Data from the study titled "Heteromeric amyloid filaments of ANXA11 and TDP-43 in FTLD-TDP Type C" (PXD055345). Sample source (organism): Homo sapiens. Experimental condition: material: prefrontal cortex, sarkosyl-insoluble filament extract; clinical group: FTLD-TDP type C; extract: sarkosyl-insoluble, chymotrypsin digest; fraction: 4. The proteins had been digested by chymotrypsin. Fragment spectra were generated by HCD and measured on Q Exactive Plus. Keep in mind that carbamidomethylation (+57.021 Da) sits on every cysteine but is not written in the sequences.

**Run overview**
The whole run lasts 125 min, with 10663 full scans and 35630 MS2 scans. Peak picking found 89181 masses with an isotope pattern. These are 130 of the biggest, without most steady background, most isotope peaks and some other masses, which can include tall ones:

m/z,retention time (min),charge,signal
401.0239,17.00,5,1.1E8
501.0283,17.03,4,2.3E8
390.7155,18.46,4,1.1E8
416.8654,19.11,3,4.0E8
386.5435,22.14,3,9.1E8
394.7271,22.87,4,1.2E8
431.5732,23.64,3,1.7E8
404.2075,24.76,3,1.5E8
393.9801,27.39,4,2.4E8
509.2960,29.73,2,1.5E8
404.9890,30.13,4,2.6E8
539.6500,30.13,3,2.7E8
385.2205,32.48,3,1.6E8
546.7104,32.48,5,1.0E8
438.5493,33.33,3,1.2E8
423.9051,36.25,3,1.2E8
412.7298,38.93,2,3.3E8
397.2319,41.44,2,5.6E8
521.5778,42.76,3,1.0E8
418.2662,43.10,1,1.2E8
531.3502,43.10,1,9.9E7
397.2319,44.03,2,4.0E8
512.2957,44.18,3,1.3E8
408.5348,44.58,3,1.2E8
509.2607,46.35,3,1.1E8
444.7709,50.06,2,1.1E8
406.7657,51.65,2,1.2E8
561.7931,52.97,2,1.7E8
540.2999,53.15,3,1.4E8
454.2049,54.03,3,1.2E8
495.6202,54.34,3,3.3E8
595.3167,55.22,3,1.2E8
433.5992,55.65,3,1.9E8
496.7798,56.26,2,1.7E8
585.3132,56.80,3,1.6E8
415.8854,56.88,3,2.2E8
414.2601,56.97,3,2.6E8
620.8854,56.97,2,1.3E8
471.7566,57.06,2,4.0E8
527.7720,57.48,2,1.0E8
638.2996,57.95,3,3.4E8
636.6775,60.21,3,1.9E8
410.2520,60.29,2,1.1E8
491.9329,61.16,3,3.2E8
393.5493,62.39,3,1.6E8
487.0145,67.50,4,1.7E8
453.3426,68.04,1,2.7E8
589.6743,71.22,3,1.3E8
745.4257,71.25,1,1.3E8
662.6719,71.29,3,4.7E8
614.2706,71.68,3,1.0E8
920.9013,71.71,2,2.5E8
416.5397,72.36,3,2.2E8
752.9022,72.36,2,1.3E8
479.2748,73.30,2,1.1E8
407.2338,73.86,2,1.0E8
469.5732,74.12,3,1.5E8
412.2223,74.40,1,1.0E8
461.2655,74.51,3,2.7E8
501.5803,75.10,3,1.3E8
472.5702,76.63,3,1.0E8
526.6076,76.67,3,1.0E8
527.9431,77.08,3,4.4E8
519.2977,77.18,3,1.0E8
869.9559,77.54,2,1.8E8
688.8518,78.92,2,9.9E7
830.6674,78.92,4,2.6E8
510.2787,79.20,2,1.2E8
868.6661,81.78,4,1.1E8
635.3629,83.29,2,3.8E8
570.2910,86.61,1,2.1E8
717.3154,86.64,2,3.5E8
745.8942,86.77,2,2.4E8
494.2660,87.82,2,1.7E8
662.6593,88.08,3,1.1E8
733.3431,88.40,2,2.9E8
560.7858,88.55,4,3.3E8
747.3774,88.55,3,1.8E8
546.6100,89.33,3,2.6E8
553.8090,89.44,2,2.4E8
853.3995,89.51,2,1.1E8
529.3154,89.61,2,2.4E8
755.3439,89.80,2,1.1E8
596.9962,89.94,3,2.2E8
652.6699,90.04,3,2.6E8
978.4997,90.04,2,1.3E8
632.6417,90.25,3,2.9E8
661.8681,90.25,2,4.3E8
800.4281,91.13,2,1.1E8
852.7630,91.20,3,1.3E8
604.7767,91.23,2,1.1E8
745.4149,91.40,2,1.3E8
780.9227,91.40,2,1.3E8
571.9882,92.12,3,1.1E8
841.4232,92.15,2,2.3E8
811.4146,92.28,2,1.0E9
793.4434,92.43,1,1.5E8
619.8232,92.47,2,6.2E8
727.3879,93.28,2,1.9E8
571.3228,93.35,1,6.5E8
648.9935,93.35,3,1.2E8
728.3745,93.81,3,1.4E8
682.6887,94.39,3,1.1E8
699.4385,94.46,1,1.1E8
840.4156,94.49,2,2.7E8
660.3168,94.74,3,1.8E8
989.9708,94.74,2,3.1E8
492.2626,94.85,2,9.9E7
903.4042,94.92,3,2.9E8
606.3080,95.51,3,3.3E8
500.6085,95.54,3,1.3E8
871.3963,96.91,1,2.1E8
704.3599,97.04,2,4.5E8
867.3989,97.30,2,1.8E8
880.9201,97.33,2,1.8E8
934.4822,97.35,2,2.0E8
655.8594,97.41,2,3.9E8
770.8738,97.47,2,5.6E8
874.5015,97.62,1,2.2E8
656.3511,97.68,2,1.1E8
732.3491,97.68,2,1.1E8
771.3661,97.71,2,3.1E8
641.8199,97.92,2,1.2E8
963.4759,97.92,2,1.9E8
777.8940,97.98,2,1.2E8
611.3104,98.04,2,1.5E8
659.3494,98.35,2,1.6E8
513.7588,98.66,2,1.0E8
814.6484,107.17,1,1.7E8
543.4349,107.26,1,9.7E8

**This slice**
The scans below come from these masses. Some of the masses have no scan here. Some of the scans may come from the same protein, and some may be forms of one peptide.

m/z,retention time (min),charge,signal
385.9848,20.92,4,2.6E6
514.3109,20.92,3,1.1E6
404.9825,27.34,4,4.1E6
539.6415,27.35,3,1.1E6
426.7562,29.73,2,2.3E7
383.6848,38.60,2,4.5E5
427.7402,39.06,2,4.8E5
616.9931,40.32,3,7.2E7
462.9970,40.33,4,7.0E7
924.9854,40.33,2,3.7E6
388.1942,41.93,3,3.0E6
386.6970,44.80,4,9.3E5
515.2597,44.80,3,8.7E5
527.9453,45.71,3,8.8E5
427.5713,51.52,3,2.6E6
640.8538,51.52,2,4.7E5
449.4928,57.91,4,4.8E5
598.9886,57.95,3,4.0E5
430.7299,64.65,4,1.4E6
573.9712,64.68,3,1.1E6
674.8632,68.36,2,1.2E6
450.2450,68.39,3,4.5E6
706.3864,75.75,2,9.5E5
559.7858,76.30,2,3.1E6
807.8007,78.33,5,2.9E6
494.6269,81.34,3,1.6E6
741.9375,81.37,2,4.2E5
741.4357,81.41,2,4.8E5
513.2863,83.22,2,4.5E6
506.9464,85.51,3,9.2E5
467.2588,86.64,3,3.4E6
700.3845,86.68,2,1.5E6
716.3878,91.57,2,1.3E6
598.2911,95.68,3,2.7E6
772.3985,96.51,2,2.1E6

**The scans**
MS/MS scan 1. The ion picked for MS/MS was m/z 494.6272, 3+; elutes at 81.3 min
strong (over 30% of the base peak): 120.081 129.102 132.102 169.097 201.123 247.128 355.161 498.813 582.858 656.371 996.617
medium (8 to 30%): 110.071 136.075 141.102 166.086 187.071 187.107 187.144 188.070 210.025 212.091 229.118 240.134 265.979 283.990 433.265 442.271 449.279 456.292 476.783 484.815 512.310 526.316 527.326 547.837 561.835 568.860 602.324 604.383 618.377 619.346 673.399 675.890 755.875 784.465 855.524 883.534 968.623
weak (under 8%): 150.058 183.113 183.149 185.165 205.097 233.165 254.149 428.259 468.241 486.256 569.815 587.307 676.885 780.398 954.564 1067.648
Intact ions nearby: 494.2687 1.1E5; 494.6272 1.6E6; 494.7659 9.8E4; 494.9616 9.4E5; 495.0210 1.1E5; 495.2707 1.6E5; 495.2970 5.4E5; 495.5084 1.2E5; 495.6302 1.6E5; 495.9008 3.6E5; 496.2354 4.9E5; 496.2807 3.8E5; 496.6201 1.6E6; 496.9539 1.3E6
Ions assigned:
y1	132.10
y2	247.13
y5	486.26
b4	456.29
b5	527.33
b6	656.37
b7	784.47
b8	883.53
b8++	442.27
b9	996.62
b9++	498.81
b11++	582.86
b12++	618.38
b13++	675.89
y2-H2O	229.12
y5-H2O	468.24
b2-NH3++	120.08
b8-H2O++	433.27
a9	968.62
PA-CO internal	141.10
PA internal	169.10
SL-H2O internal	183.11
AD internal	187.07
VS internal	187.11
SL internal	201.12
PAA internal	240.13
PAAD internal	355.16
Proposed peptide: RVSLAEKVIPAADL
Estimated confidence: 99%

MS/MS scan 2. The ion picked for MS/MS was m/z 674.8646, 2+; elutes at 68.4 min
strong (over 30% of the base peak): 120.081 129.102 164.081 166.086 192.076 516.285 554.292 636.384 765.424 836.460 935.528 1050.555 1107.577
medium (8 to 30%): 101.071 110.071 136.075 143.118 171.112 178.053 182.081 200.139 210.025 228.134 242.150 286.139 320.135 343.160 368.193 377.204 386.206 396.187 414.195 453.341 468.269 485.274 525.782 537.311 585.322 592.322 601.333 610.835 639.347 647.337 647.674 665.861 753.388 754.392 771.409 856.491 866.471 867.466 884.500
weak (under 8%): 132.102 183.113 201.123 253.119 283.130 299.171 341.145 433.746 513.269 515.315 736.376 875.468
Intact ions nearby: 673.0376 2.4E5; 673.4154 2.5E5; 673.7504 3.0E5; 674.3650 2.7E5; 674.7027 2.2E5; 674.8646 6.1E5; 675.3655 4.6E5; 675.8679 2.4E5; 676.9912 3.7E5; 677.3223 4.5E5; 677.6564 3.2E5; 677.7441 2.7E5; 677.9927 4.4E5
Ions assigned:
y1	166.09
y2	253.12
y4	537.31
y5	636.38
y6	765.42
y7	836.46
y8	935.53
y8++	468.27
y9	1050.56
y9++	525.78
y10	1107.58
y10++	554.29
y11++	610.84
y12++	639.35
b3	242.15
b4	299.17
b5	414.20
b6	513.27
b12++	592.32
b5-H2O	396.19
a2	101.07
a5	386.21
a6	485.27
parent-H2O++	665.86
GL-CO internal	143.12
GL internal	171.11
GLG internal	228.13
LGD internal	286.14
GLGD internal	343.16
immonium F	120.08
Proposed peptide: AGLGDVAEVRKSF
Estimated confidence: 99%

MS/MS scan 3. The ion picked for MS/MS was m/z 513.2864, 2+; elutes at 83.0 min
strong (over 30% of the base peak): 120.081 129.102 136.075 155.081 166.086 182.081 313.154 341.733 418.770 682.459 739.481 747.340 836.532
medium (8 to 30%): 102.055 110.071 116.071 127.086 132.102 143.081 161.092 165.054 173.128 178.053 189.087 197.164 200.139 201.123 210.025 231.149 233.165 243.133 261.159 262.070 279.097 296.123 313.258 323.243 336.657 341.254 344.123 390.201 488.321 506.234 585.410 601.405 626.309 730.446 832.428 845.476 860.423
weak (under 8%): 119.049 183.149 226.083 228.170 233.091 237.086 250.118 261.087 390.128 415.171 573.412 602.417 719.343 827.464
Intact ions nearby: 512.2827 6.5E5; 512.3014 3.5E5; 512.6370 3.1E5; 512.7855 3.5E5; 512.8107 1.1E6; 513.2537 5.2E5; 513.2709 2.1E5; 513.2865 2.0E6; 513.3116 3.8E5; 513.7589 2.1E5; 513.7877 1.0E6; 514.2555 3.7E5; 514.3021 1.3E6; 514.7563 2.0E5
Ions assigned:
y1	182.08
y2	296.12
b2	228.17
b3	341.25
b4	488.32
b5	601.41
b6	730.45
y2-NH3	279.10
b3-H2O	323.24
b7-NH3	827.46
a3	313.26
a5	573.41
FLE internal	390.20
immonium E	102.06
immonium F	120.08
immonium Y	136.08
Proposed peptide: KVIFLENY
Estimated confidence: 99%

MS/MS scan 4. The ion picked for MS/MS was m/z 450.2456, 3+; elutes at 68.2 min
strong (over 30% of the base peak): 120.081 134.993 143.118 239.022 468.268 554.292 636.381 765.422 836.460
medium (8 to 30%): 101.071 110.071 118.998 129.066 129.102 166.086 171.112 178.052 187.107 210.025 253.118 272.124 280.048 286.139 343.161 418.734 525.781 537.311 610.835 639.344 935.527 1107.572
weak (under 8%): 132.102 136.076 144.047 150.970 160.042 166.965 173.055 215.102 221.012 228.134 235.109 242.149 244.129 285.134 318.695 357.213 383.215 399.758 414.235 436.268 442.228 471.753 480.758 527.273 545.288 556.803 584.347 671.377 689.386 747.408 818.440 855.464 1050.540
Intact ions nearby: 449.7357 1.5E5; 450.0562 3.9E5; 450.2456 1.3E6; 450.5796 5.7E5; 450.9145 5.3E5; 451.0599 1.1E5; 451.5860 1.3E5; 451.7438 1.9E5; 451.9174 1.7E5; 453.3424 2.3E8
Same neutral mass as scan 2, at another charge and at about the same time. Recurring here: that scan's y7, y8, y8++, y9++, y10, y10++, y11++ and y12++.
Ions assigned:
y1	166.09
y2	253.12
y4	537.31
y5	636.38
y5++	318.70
y6	765.42
y6++	383.22
y7	836.46
y7++	418.73
y8	935.53
y8++	468.27
y9++	525.78
y10	1107.57
y10++	554.29
y11++	610.84
y12++	639.34
b2	129.07
b3	242.15
y2-H2O	235.11
y6-H2O	747.41
y10-H2O++	545.29
a2	101.07
GL-CO internal	143.12
GL internal	171.11
GD internal	173.06
DV-CO internal	187.11
DV internal	215.10
GLG internal	228.13
GDV internal	272.12
LGD internal	286.14
GLGD internal	343.16
immonium F	120.08
Proposed peptide: AGLGDVAEVRKSF
Estimated confidence: 99%

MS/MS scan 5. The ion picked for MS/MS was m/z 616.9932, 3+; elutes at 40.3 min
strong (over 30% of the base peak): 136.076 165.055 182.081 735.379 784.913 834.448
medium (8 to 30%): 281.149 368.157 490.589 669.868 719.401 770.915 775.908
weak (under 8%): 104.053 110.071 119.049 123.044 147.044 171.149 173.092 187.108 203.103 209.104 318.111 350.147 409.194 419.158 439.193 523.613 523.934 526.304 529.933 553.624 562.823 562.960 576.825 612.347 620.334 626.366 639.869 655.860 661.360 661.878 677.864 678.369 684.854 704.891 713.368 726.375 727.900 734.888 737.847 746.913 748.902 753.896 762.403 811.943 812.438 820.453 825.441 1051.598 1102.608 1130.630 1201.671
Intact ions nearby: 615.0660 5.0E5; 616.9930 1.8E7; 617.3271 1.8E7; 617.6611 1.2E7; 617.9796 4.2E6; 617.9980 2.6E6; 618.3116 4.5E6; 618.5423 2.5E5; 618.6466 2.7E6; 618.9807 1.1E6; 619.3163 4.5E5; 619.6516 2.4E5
Ions assigned:
y1	182.08
y2	281.15
b3	368.16
b4	439.19
b9	1051.60
b9++	526.30
b10++	576.83
b11++	612.35
b12++	677.86
b13++	735.38
b14++	784.91
b15++	834.45
b3-H2O	350.15
b13-H2O++	726.38
b14-H2O++	775.91
b15-H2O++	825.44
a2	203.10
TA internal	173.09
HA internal	209.10
AMD internal	318.11
TAMD internal	419.16
immonium M	104.05
immonium H	110.07
immonium Y	136.08
b12++ iso1	678.37
Proposed peptide: TEHAKRKTVTAMDVVY
Estimated confidence: 99%

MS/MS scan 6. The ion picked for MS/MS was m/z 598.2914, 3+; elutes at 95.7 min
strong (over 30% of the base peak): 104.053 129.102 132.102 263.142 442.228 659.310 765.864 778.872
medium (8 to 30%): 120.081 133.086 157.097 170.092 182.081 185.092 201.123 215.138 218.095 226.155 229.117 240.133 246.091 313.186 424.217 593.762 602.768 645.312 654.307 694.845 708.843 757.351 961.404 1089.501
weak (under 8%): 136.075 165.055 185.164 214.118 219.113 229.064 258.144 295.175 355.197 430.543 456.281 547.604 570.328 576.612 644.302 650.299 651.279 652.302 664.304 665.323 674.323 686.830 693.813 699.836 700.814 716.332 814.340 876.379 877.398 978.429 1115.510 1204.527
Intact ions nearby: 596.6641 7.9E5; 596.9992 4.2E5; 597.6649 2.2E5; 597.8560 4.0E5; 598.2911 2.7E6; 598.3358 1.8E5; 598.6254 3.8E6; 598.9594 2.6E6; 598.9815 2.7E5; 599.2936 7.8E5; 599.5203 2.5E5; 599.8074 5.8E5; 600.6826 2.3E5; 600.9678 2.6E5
Ions assigned:
y1	132.10
y2	263.14
b2	185.09
b3	313.19
b3++	157.10
b4	442.23
b6	654.31
b7	814.34
b8	961.40
b9	1089.50
b10	1204.53
b10++	602.77
b11++	659.31
b12++	708.84
b13++	765.86
b3-H2O	295.18
b4-H2O	424.22
b10-H2O++	593.76
b11-H2O++	650.30
b12-H2O++	699.84
b13-NH3++	757.35
DI-CO internal	201.12
VN internal	214.12
NM-CO internal	218.10
PK internal	226.16
DI internal	229.12
KE-H2O internal	240.13
NM internal	246.09
KE internal	258.14
PKE internal	355.20
KDIV internal	456.28
immonium M	104.05
immonium F	120.08
Proposed peptide: SPKEPDCFKDIVNML
Estimated confidence: 99%

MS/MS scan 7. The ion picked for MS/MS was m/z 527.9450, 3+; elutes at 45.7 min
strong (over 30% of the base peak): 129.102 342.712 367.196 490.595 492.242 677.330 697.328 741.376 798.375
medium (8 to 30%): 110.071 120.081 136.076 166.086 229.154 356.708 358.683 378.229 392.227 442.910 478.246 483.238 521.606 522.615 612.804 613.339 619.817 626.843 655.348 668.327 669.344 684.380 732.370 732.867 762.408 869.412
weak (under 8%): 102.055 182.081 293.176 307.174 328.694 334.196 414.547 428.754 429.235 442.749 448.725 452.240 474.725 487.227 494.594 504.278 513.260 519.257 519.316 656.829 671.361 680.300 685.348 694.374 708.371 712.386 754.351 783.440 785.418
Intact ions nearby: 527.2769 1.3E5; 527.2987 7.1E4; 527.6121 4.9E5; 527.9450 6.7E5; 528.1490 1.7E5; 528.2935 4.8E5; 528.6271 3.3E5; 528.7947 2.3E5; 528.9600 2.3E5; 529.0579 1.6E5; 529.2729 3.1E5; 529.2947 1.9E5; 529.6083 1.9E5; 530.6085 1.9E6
Ions assigned:
y1	166.09
y5	697.33
y6	798.38
y7	869.41
y10++	619.82
y11++	677.33
y12++	741.38
b5	613.34
b5++	307.17
b6++	356.71
b7	783.44
b7++	392.23
b8++	442.75
b11++	626.84
b12++	708.37
y5-NH3	680.30
y11-H2O++	668.33
y12-H2O++	732.37
y12-NH3++	732.87
parent-H2O+++	521.61
immonium F	120.08
immonium Y	136.08
Proposed peptide: VKDRNVATPRDYF as its M+1 isotope
Estimated confidence: 99%

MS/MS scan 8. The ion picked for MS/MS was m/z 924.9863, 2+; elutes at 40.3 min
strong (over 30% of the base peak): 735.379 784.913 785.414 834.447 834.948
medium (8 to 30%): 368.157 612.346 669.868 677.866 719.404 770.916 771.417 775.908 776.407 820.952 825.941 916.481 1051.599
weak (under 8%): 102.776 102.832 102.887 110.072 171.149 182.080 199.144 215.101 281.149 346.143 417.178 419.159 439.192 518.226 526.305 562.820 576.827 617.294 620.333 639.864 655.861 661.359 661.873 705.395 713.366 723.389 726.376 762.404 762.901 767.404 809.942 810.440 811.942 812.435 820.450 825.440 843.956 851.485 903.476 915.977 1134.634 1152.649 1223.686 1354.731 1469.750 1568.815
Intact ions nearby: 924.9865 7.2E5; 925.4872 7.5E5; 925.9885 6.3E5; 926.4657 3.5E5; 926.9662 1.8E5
Same neutral mass as scan 5, in a different charge state and at about the same time. Recurring here: scan 5's b10++, b11++, b12++, b13++, b14++, b15++, y1 and y2.
Ions assigned:
y1	182.08
y2	281.15
y14++	809.94
b3	368.16
b4	439.19
b6	723.39
b7	851.49
b9	1051.60
b9++	526.31
b10	1152.65
b10++	576.83
b11	1223.69
b11++	612.35
b12	1354.73
b12++	677.87
b13	1469.75
b13++	735.38
b14	1568.82
b14++	784.91
b15++	834.45
b10-H2O	1134.63
b13-H2O++	726.38
b14-H2O++	775.91
b14-NH3++	776.41
b15-H2O++	825.44
b15-NH3++	825.94
parent-H2O++	915.98
VV-CO internal	171.15
VV internal	199.14
DV internal	215.10
MDV internal	346.14
AMDV internal	417.18
TAMD internal	419.16
immonium H	110.07
b14++ iso1	785.41
y14++ iso1	810.44
b15++ iso1	834.95
parent-H2O++ iso1	916.48
Proposed peptide: TEHAKRKTVTAMDVVY
Estimated confidence: 99%

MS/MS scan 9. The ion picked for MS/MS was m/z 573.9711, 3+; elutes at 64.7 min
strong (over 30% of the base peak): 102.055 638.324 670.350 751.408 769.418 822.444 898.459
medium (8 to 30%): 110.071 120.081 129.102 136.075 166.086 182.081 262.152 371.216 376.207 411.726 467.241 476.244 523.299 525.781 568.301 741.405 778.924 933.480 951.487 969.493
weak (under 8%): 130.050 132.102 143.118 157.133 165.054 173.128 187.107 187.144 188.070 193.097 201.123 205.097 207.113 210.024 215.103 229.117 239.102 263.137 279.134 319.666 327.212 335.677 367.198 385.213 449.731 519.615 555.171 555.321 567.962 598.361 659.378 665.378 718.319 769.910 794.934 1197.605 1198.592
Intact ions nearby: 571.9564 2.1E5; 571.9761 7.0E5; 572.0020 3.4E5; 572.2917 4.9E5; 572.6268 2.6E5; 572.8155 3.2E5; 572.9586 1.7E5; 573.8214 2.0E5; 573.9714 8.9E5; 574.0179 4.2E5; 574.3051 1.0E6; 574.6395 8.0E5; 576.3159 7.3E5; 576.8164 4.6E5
Ions assigned:
y1	182.08
y2	239.10
y3	367.20
y4	523.30
y4++	262.15
y5	638.32
y5++	319.67
y6	751.41
y6++	376.21
y7	822.44
y7++	411.73
y8	951.49
y8++	476.24
y9++	525.78
b3	327.21
b5	555.32
b6	670.35
b6++	335.68
b7	769.42
b7++	385.21
b8	898.46
b8++	449.73
b9	969.49
b11	1197.61
b13++	741.41
b14++	769.91
y8-H2O	933.48
y8-H2O++	467.24
a2	143.12
parent-H2O+++	567.96
parent-NH3+++	568.30
DV-CO internal	187.11
VE-CO internal	201.12
DV internal	215.10
VE internal	229.12
immonium E	102.06
immonium Y	136.08
Proposed peptide: GLRVEDVEALDRKGY
Estimated confidence: 99%

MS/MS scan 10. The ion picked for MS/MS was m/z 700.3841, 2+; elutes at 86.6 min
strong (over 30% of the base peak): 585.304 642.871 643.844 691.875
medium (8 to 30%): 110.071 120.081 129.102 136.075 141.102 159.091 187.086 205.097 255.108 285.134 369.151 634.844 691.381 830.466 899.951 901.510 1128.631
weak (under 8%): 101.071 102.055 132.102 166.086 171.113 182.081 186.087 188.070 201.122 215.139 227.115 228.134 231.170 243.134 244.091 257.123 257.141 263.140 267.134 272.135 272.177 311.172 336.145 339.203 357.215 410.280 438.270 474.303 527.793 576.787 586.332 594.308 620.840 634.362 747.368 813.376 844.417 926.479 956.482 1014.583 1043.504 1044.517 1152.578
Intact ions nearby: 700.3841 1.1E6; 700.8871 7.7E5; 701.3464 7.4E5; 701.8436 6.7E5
Ions assigned:
y1	132.10
y2	231.17
y4	474.30
y7	830.47
y8	901.51
y9	1014.58
y10	1128.63
y11++	642.87
b2	272.14
b7	813.38
b10++	585.30
b11++	634.84
y11-NH3++	634.36
b2-NH3	255.11
b3-NH3	369.15
b10-NH3	1152.58
b10-NH3++	576.79
parent-H2O++	691.38
parent-NH3++	691.88
IS internal	201.12
NL internal	228.13
EN internal	244.09
immonium E	102.06
Proposed peptide: DRNLAENISRVL
Estimated confidence: 99%

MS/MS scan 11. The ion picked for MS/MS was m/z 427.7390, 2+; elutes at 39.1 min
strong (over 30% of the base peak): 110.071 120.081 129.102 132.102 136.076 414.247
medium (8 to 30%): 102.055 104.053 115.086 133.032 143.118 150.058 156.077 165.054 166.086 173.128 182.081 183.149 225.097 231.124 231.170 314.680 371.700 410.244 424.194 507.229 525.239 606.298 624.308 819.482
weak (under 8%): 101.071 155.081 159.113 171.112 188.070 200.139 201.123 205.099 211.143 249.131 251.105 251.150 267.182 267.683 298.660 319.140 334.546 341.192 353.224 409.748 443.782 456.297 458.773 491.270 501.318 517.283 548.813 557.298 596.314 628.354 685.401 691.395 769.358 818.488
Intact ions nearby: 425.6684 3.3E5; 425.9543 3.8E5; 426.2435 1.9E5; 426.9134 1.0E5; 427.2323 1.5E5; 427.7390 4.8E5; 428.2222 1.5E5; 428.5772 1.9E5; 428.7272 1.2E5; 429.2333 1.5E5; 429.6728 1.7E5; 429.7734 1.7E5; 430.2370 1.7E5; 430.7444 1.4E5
Ions assigned:
y1	132.10
y2	231.17
b2	225.10
b4	424.19
b5	525.24
b6	624.31
b5-H2O	507.23
b6-H2O	606.30
a6	596.31
immonium Q	101.07
immonium H	110.07
Proposed peptide: SHAQTVVL
Estimated confidence: 95%

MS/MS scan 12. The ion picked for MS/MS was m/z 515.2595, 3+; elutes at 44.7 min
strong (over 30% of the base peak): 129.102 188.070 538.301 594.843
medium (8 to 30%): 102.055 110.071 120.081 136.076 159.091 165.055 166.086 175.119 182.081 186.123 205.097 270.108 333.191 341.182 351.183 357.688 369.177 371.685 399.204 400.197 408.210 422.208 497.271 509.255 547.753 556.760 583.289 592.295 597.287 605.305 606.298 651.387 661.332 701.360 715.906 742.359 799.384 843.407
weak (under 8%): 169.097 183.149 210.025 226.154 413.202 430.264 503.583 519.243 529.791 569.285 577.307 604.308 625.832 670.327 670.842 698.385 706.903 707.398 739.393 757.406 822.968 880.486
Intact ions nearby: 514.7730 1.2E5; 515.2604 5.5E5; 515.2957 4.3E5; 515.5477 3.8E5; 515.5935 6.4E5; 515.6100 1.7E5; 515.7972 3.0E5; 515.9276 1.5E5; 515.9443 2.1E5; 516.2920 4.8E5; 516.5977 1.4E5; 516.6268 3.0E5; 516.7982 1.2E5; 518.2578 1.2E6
Ions assigned:
y1	205.10
y2	333.19
y5	604.31
y6	701.36
y6++	351.18
b5	605.31
b6	742.36
b6++	371.69
b7	843.41
b7++	422.21
b10++	556.76
b11++	606.30
b7-H2O++	413.20
b9-H2O++	519.24
b10-H2O++	547.75
b11-H2O++	597.29
b12-H2O++	661.33
a5	577.31
parent-H2O+++	509.26
PDG internal	270.11
PDGV internal	369.18
PDGVK internal	497.27
immonium E	102.06
immonium H	110.07
immonium Y	136.08
immonium W	159.09
Proposed peptide: YGRVEHTPDGVKW
Estimated confidence: 99%

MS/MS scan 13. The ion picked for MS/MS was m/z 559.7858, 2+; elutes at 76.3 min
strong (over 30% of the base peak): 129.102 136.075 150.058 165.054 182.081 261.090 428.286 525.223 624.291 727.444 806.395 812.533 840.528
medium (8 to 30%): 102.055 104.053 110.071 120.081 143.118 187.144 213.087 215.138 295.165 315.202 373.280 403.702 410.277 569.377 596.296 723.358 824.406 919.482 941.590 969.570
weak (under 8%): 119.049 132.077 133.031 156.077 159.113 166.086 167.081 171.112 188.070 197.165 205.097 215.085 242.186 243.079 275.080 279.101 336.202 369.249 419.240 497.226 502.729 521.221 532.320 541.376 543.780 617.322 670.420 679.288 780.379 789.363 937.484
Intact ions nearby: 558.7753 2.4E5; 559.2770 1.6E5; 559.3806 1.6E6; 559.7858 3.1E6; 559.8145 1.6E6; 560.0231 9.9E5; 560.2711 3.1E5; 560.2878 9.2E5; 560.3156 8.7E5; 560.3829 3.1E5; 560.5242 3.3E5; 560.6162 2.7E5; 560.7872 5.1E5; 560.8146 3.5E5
Ions assigned:
y1	182.08
y2	295.17
b2	275.08
b4	525.22
b5	624.29
b6	723.36
b7	824.41
b8	937.48
b7-H2O	806.40
b7-H2O++	403.70
b8-H2O	919.48
a4	497.23
a5	596.30
HVV internal	336.20
immonium H	110.07
immonium Y	136.08
Proposed peptide: NCLHVVTLY
Estimated confidence: 99%

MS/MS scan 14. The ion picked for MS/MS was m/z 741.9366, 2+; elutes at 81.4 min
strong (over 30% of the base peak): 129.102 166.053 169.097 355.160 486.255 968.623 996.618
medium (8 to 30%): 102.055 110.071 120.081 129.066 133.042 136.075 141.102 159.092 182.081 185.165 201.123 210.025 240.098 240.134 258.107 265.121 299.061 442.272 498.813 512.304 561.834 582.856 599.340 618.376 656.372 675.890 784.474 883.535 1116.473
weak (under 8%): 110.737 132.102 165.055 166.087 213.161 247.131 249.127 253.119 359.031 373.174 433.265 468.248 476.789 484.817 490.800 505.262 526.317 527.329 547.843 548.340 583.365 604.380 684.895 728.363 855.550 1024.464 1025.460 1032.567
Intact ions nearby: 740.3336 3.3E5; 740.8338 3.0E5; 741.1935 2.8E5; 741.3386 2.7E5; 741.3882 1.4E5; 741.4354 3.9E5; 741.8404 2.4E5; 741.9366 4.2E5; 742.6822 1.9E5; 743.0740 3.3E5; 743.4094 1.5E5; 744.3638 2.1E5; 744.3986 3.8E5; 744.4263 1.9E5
Ions assigned:
y1	132.10
y2	247.13
y5	486.26
y6	599.34
b5	527.33
b6	656.37
b7	784.47
b8	883.54
b8++	442.27
b9	996.62
b9++	498.81
b11++	582.86
b12++	618.38
b13++	675.89
y5-H2O	468.25
b8-H2O++	433.27
a9	968.62
PAA internal	240.13
AAD internal	258.11
PAAD internal	355.16
immonium E	102.06
Proposed peptide: RVSLAEKVIPAADL as its M+1 isotope
Estimated confidence: 99%

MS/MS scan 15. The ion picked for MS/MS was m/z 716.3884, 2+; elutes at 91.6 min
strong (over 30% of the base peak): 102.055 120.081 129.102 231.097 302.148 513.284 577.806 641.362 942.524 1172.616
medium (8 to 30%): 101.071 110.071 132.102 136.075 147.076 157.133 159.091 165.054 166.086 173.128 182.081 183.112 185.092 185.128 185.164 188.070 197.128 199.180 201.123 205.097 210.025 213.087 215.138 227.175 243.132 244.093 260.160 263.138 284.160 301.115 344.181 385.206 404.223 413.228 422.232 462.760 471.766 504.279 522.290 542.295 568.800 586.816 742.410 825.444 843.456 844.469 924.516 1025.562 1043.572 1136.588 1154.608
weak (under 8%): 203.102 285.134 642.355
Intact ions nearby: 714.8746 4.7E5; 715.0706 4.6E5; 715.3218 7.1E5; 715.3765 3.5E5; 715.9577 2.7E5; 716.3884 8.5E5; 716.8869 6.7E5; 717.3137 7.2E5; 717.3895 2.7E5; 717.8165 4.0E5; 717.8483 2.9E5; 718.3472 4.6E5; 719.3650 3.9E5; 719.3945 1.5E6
Ions assigned: none made
Proposed peptide: not identified

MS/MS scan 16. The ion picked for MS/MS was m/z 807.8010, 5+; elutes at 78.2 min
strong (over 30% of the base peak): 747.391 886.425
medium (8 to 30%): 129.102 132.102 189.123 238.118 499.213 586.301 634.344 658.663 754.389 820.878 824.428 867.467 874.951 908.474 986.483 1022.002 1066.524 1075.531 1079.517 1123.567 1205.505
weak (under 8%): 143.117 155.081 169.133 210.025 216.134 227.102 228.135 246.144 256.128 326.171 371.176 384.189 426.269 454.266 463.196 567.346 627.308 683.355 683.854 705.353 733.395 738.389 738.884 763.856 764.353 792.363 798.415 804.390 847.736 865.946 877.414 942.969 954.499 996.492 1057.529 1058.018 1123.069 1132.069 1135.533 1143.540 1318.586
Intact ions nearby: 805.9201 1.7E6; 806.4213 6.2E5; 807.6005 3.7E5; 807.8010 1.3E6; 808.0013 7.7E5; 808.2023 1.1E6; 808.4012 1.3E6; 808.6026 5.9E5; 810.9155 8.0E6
Ions assigned:
y1	132.10
y2	189.12
y3	246.14
y5	463.20
y11	1205.51
y12	1318.59
y16++	886.43
y17++	942.97
y18++	986.48
y19++	1022.00
y20++	1079.52
y21++	1143.54
y24+++	847.74
b2	216.13
b4	426.27
b5	586.30
b6	683.36
b7	754.39
b8	867.47
b9	954.50
b13++	634.34
b15++	747.39
b17++	824.43
b18++	874.95
b20++	996.49
b22++	1075.53
b23++	1132.07
y3-H2O	228.14
y16-H2O++	877.41
b15-H2O++	738.39
b15-NH3++	738.88
b18-H2O++	865.95
b22-H2O++	1066.52
b23-H2O++	1123.07
b23-NH3++	1123.57
PG internal	155.08
PE internal	227.10
PGT-H2O internal	238.12
PGT internal	256.13
PVE internal	326.17
PIC internal	371.18
PGTQ internal	384.19
PVEK internal	454.27
PGTQD internal	499.21
PVEKL internal	567.35
Proposed peptide: KSPICPALSGKGAPEPGTQDASIPVEKLPRCEEAGCGGL as its M+1 isotope
Estimated confidence: 99%

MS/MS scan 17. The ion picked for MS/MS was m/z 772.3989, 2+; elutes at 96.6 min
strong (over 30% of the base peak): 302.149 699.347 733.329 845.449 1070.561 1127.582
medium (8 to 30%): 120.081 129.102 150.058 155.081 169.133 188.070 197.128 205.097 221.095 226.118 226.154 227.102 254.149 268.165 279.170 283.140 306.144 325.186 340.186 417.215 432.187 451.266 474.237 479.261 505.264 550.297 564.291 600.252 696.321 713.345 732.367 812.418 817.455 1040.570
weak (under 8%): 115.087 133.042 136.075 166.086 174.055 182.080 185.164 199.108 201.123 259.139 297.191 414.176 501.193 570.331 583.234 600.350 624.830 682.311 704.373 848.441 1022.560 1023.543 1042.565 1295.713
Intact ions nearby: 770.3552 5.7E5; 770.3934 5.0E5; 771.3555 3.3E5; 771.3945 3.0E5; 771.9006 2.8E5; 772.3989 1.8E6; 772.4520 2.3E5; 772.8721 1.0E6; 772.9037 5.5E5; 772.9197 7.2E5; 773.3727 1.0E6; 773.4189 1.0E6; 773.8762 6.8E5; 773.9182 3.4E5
Ions assigned:
y1	150.06
y2	221.10
y4	417.22
y5	474.24
y7	699.35
b6	732.37
b7	845.45
b9	1070.56
b10	1127.58
b10++	564.29
a2	201.12
a6	704.37
a7	817.46
a9	1042.57
GPV internal	254.15
PVA internal	268.17
PQG internal	283.14
GPVA internal	325.19
PQGPV internal	479.26
PQGPVA internal	550.30
immonium F	120.08
Proposed peptide: DLAREFLPQGPVAM
Estimated confidence: 90%

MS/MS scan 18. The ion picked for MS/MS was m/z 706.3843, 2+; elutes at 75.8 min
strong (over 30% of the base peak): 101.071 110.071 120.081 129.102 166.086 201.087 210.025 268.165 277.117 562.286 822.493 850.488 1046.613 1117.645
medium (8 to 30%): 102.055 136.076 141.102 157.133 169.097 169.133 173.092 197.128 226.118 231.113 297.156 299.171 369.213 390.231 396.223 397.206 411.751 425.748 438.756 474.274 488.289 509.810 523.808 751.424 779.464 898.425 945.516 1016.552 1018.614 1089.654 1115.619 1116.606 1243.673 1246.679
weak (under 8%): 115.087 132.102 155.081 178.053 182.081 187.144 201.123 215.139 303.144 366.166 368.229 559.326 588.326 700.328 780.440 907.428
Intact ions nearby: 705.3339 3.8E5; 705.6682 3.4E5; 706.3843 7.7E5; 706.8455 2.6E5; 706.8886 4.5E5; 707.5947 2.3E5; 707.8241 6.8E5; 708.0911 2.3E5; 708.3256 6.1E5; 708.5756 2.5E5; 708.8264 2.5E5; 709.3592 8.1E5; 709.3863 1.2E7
Ions assigned:
y1	166.09
y3	366.17
y5	562.29
y9	945.52
y10	1016.55
y11	1115.62
y12	1243.67
b2	169.10
b3	297.16
b4	396.22
b8	751.42
b9	850.49
b9++	425.75
b10++	474.27
b11	1046.61
b11++	523.81
b12	1117.65
b12++	559.33
b13	1246.68
y2-H2O	277.12
a2	141.10
a4	368.23
a9	822.49
a11	1018.61
a12	1089.65
VP-CO internal	169.13
AE-CO internal	173.09
VP internal	197.13
AE internal	201.09
PQ internal	226.12
PVA internal	268.17
QVA internal	299.17
PVAE internal	397.21
immonium Q	101.07
immonium E	102.06
immonium F	120.08
Proposed peptide: APQVAARGVPVAEF
Estimated confidence: 99%

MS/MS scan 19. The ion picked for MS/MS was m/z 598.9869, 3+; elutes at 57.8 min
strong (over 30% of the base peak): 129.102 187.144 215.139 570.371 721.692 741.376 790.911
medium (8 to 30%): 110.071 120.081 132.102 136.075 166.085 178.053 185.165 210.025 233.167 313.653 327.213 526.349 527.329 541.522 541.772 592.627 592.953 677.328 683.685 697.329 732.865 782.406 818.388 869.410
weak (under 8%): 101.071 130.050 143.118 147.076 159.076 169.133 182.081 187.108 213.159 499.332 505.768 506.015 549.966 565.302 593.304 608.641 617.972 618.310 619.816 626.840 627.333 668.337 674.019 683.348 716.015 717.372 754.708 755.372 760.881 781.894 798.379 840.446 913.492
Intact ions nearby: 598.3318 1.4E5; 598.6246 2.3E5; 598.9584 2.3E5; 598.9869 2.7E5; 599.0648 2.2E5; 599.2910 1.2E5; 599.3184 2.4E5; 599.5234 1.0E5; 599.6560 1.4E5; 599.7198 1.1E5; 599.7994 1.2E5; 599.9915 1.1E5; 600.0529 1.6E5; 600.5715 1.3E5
Ions assigned:
y1	166.09
y5	697.33
y6	798.38
y7	869.41
y9++	541.77
y10++	619.82
y11++	677.33
y12++	741.38
y13++	790.91
y14+++	565.30
b2	215.14
y12-NH3++	732.87
y13-NH3++	782.41
a2	187.14
parent-NH3+++	593.30
LV-CO internal	185.17
LV internal	213.16
immonium F	120.08
immonium Y	136.08
Proposed peptide: TLVKDRNVATPRDYF
Estimated confidence: 99%

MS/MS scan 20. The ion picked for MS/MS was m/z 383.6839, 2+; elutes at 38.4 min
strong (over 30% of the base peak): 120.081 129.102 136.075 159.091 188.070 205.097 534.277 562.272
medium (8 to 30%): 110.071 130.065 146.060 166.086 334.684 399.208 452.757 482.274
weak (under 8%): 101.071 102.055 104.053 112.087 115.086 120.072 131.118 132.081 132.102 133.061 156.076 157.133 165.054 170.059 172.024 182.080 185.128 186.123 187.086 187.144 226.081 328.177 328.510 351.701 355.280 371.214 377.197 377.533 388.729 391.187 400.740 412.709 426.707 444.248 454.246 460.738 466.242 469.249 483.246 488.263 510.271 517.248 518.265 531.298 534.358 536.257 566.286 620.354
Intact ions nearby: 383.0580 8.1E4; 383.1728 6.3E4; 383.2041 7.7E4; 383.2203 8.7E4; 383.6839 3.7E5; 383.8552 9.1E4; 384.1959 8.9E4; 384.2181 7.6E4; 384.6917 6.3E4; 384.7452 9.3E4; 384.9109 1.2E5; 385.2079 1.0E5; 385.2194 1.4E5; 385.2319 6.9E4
Ions assigned: none made
Proposed peptide: no confident match

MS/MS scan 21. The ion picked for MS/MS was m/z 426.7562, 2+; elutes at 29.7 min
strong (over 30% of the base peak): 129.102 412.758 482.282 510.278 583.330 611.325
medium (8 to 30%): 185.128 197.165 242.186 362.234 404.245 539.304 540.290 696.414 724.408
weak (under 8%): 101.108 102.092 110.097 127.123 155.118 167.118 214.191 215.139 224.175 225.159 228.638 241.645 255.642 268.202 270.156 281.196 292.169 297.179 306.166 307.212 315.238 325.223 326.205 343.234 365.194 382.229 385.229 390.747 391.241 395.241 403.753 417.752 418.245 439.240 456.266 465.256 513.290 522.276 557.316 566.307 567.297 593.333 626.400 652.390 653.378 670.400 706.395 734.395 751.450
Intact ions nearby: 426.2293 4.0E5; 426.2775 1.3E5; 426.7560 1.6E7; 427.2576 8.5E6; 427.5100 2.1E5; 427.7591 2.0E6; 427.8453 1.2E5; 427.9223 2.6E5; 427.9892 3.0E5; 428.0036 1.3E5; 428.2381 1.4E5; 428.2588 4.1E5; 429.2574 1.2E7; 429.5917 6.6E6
Ions assigned: none made
Proposed peptide: not identified

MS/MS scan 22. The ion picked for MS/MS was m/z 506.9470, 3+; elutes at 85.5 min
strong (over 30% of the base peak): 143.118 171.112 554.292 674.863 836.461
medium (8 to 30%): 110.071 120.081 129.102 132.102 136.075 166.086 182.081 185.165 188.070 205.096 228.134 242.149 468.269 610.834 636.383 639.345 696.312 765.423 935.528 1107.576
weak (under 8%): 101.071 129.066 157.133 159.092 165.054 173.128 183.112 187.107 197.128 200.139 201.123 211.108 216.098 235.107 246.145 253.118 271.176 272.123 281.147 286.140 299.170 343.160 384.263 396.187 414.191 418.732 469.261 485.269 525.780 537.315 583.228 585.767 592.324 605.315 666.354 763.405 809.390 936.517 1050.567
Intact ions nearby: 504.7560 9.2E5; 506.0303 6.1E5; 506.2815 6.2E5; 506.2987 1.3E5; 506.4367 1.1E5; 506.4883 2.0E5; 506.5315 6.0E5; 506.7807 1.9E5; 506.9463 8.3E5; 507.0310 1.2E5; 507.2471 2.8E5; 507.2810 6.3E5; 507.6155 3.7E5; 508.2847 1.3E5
Against scan 4, the neutral mass is about 170.10 Da heavier. The peaks in common include scan 4's y7++, y8, y8++, y9++, y10, y10++, y11++ and y12++. Moved by the same mass: that scan's b2 to 299.17 (b4 here).
Ions assigned:
y1	166.09
y2	253.12
y4	537.32
y5	636.38
y6	765.42
y7	836.46
y7++	418.73
y8	935.53
y8++	468.27
y9++	525.78
y10	1107.58
y10++	554.29
y11++	610.83
y12++	639.35
y13++	674.86
b2	171.11
b3	242.15
b4	299.17
y2-H2O	235.11
y13-NH3++	666.35
a2	143.12
a4	271.18
AG-CO internal	101.07
AG internal	129.07
GLG internal	228.13
GDV internal	272.12
LGD internal	286.14
GLGD internal	343.16
immonium F	120.08
Proposed peptide: GLAGLGDVAEVRKSF
Estimated confidence: 99%

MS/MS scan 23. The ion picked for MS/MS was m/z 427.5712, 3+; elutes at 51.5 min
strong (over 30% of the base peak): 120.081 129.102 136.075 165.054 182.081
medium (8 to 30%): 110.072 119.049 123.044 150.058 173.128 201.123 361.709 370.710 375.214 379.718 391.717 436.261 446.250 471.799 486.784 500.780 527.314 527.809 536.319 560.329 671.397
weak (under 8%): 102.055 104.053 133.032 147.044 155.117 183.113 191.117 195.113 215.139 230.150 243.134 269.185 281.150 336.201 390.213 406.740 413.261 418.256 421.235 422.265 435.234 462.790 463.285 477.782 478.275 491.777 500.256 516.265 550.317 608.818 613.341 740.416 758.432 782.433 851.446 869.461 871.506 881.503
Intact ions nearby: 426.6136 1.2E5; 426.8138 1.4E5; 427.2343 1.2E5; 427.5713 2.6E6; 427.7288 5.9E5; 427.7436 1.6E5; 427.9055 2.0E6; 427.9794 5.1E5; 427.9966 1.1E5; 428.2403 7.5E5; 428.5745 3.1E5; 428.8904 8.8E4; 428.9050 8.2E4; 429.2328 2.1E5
Ions assigned:
y1	182.08
y2	281.15
b3	375.21
b4	446.25
b6	671.40
b6++	336.20
b7	758.43
b7++	379.72
b8	871.51
b8++	436.26
b9++	500.78
b10++	550.32
b7-H2O	740.42
b7-H2O++	370.71
b9-H2O++	491.78
a2	191.12
a4	418.26
SI-CO internal	173.13
SI-H2O internal	183.11
SI internal	201.12
IE-CO internal	215.14
IE internal	243.13
immonium E	102.06
immonium F	120.08
immonium Y	136.08
Proposed peptide: FARAPKSIEVY
Estimated confidence: 99%

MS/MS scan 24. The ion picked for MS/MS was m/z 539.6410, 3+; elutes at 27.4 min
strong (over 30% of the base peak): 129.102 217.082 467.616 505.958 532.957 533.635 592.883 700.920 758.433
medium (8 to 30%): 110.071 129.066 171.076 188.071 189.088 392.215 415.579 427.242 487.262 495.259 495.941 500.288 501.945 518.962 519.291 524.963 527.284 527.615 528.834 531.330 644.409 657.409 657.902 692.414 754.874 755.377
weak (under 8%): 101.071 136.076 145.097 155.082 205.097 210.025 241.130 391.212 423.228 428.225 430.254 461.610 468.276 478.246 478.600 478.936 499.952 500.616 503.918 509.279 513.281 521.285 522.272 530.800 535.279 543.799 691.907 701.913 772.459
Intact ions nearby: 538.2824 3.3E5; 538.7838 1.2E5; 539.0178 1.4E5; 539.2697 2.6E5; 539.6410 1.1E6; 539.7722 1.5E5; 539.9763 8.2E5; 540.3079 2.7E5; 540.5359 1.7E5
Ions assigned:
y5	531.33
y6	644.41
y9++	528.83
y10++	592.88
y11++	657.41
y12++	700.92
y12+++	467.62
y13++	758.43
y13+++	505.96
b2	217.08
b7++	423.23
b8++	487.26
b9++	543.80
y12-NH3++	692.41
a2	189.09
parent-H2O+++	533.64
immonium Q	101.07
Proposed peptide: TDSEKRKQISVRGL
Estimated confidence: 99%

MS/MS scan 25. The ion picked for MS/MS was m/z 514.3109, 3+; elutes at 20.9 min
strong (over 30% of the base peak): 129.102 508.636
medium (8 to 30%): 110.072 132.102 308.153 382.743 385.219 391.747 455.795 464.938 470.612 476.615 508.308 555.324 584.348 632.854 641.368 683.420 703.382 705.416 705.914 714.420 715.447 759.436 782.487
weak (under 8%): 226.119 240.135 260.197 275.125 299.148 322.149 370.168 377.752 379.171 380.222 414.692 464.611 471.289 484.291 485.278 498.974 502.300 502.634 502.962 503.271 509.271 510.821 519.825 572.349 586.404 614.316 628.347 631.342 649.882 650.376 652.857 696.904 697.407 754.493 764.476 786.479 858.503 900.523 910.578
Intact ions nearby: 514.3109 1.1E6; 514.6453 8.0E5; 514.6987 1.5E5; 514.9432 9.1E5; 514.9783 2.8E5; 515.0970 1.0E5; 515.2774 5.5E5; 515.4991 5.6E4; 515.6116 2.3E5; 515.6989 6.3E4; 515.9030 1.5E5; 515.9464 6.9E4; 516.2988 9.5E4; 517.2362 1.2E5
Ions assigned:
y1	132.10
y2	260.20
y5	631.34
y6	759.44
y6++	380.22
y7	858.50
y12++	714.42
y12+++	476.62
b3	385.22
b4	484.29
b5	555.32
b6	683.42
b7	782.49
b7++	391.75
b8	910.58
b8++	455.80
b9++	519.83
b10++	584.35
b11++	641.37
b12++	705.42
y5-NH3	614.32
y12-NH3++	705.91
b7-H2O	764.48
b7-H2O++	382.74
b9-H2O++	510.82
b11-NH3++	632.85
b12-NH3++	696.90
a7	754.49
parent-H2O+++	508.31
parent-NH3+++	508.64
b12-NH3++ iso1	697.41
Proposed peptide: IRDVAKVKQENKL
Estimated confidence: 99%

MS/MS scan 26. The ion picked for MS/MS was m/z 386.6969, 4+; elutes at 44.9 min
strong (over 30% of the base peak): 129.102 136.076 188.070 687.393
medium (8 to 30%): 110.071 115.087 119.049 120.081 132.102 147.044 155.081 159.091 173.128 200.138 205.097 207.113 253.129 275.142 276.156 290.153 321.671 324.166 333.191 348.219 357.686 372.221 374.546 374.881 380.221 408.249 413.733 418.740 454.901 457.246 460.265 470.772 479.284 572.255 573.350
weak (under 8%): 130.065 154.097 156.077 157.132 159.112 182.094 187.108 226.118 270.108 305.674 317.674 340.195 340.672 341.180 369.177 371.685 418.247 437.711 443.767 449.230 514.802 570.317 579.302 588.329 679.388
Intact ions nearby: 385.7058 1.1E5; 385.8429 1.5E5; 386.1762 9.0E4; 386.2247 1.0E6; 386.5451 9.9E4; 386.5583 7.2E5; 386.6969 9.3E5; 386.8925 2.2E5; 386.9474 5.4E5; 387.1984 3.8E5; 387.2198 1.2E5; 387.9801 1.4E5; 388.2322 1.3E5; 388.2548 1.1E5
Same neutral mass as scan 12, at another charge and at about the same time. The peaks in common include scan 12's b6++, y1 and y2.
Ions assigned:
y1	205.10
y2	333.19
b6++	371.69
immonium H	110.07
immonium Y	136.08
immonium W	159.09
Proposed peptide: YGRVEHTPDGVKW
Estimated confidence: 90%

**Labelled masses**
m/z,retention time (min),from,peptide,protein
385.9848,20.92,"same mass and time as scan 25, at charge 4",IRDVAKVKQENKL,PYGB (or a close relative)
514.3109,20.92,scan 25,IRDVAKVKQENKL,PYGB (or a close relative)
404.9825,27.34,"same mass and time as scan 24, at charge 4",TDSEKRKQISVRGL,PYGB
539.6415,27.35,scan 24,TDSEKRKQISVRGL,PYGB
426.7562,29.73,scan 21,unassigned,-
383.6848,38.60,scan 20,unassigned,-
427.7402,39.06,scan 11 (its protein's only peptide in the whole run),SHAQTVVL,RPS27 (or a close relative) (rests on one peptide)
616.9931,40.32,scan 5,TEHAKRKTVTAMDVVY,H4C1
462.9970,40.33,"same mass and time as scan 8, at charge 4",TEHAKRKTVTAMDVVY,H4C1
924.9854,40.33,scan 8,TEHAKRKTVTAMDVVY,H4C1
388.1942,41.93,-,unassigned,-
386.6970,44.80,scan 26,YGRVEHTPDGVKW,PYGB
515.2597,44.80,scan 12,YGRVEHTPDGVKW,PYGB
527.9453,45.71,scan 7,VKDRNVATPRDYF as its M+1 isotope,PYGB
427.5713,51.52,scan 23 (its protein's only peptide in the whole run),FARAPKSIEVY,WRNIP1 (rests on one peptide)
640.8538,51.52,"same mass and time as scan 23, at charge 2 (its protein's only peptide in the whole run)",FARAPKSIEVY,WRNIP1 (rests on one peptide)
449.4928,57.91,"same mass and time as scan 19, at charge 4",TLVKDRNVATPRDYF,PYGB
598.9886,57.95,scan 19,TLVKDRNVATPRDYF,PYGB
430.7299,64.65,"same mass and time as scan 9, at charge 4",GLRVEDVEALDRKGY,PYGB
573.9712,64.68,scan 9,GLRVEDVEALDRKGY,PYGB
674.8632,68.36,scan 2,AGLGDVAEVRKSF,PYGB
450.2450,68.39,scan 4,AGLGDVAEVRKSF,PYGB
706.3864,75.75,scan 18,APQVAARGVPVAEF,SIRT5
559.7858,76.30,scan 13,NCLHVVTLY,PYGB
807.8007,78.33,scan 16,KSPICPALSGKGAPEPGTQDASIPVEKLPRCEEAGCGGL as its M+1 isotope,SIRT5
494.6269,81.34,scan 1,RVSLAEKVIPAADL,PYGB (or a close relative)
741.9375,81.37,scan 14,RVSLAEKVIPAADL as its M+1 isotope,PYGB (or a close relative)
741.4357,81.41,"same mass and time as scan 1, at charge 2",RVSLAEKVIPAADL,PYGB (or a close relative)
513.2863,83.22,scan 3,KVIFLENY,PYGB (or a close relative)
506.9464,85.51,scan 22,GLAGLGDVAEVRKSF,PYGB
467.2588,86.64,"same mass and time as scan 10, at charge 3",DRNLAENISRVL,PYGB (or a close relative)
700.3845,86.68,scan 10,DRNLAENISRVL,PYGB (or a close relative)
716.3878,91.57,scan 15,unassigned,-
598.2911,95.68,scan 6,SPKEPDCFKDIVNML,PYGB
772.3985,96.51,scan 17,DLAREFLPQGPVAM,AUH

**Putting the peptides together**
- Scans 1, 2, 3, 4, 6, 7, 9, 10, 12, 13, 14, 19, 22, 24, 25 and 26: 13 peptides of Glycogen phosphorylase, brain form (PYGB, P11216). These scans cover residues 6-32, 39-53, 204-216, 269-280, 532-544, 580-588, 642-663, 713-727 and 752-766 of its 843 residues. 4 of the peptides could also come from a close relative.
- Scans 16 and 18: 2 peptides of NAD-dependent protein deacylase sirtuin-5, mitochondrial (SIRT5, Q9NXA8). These scans cover residues 177-215 and 261-274 of its 310 residues.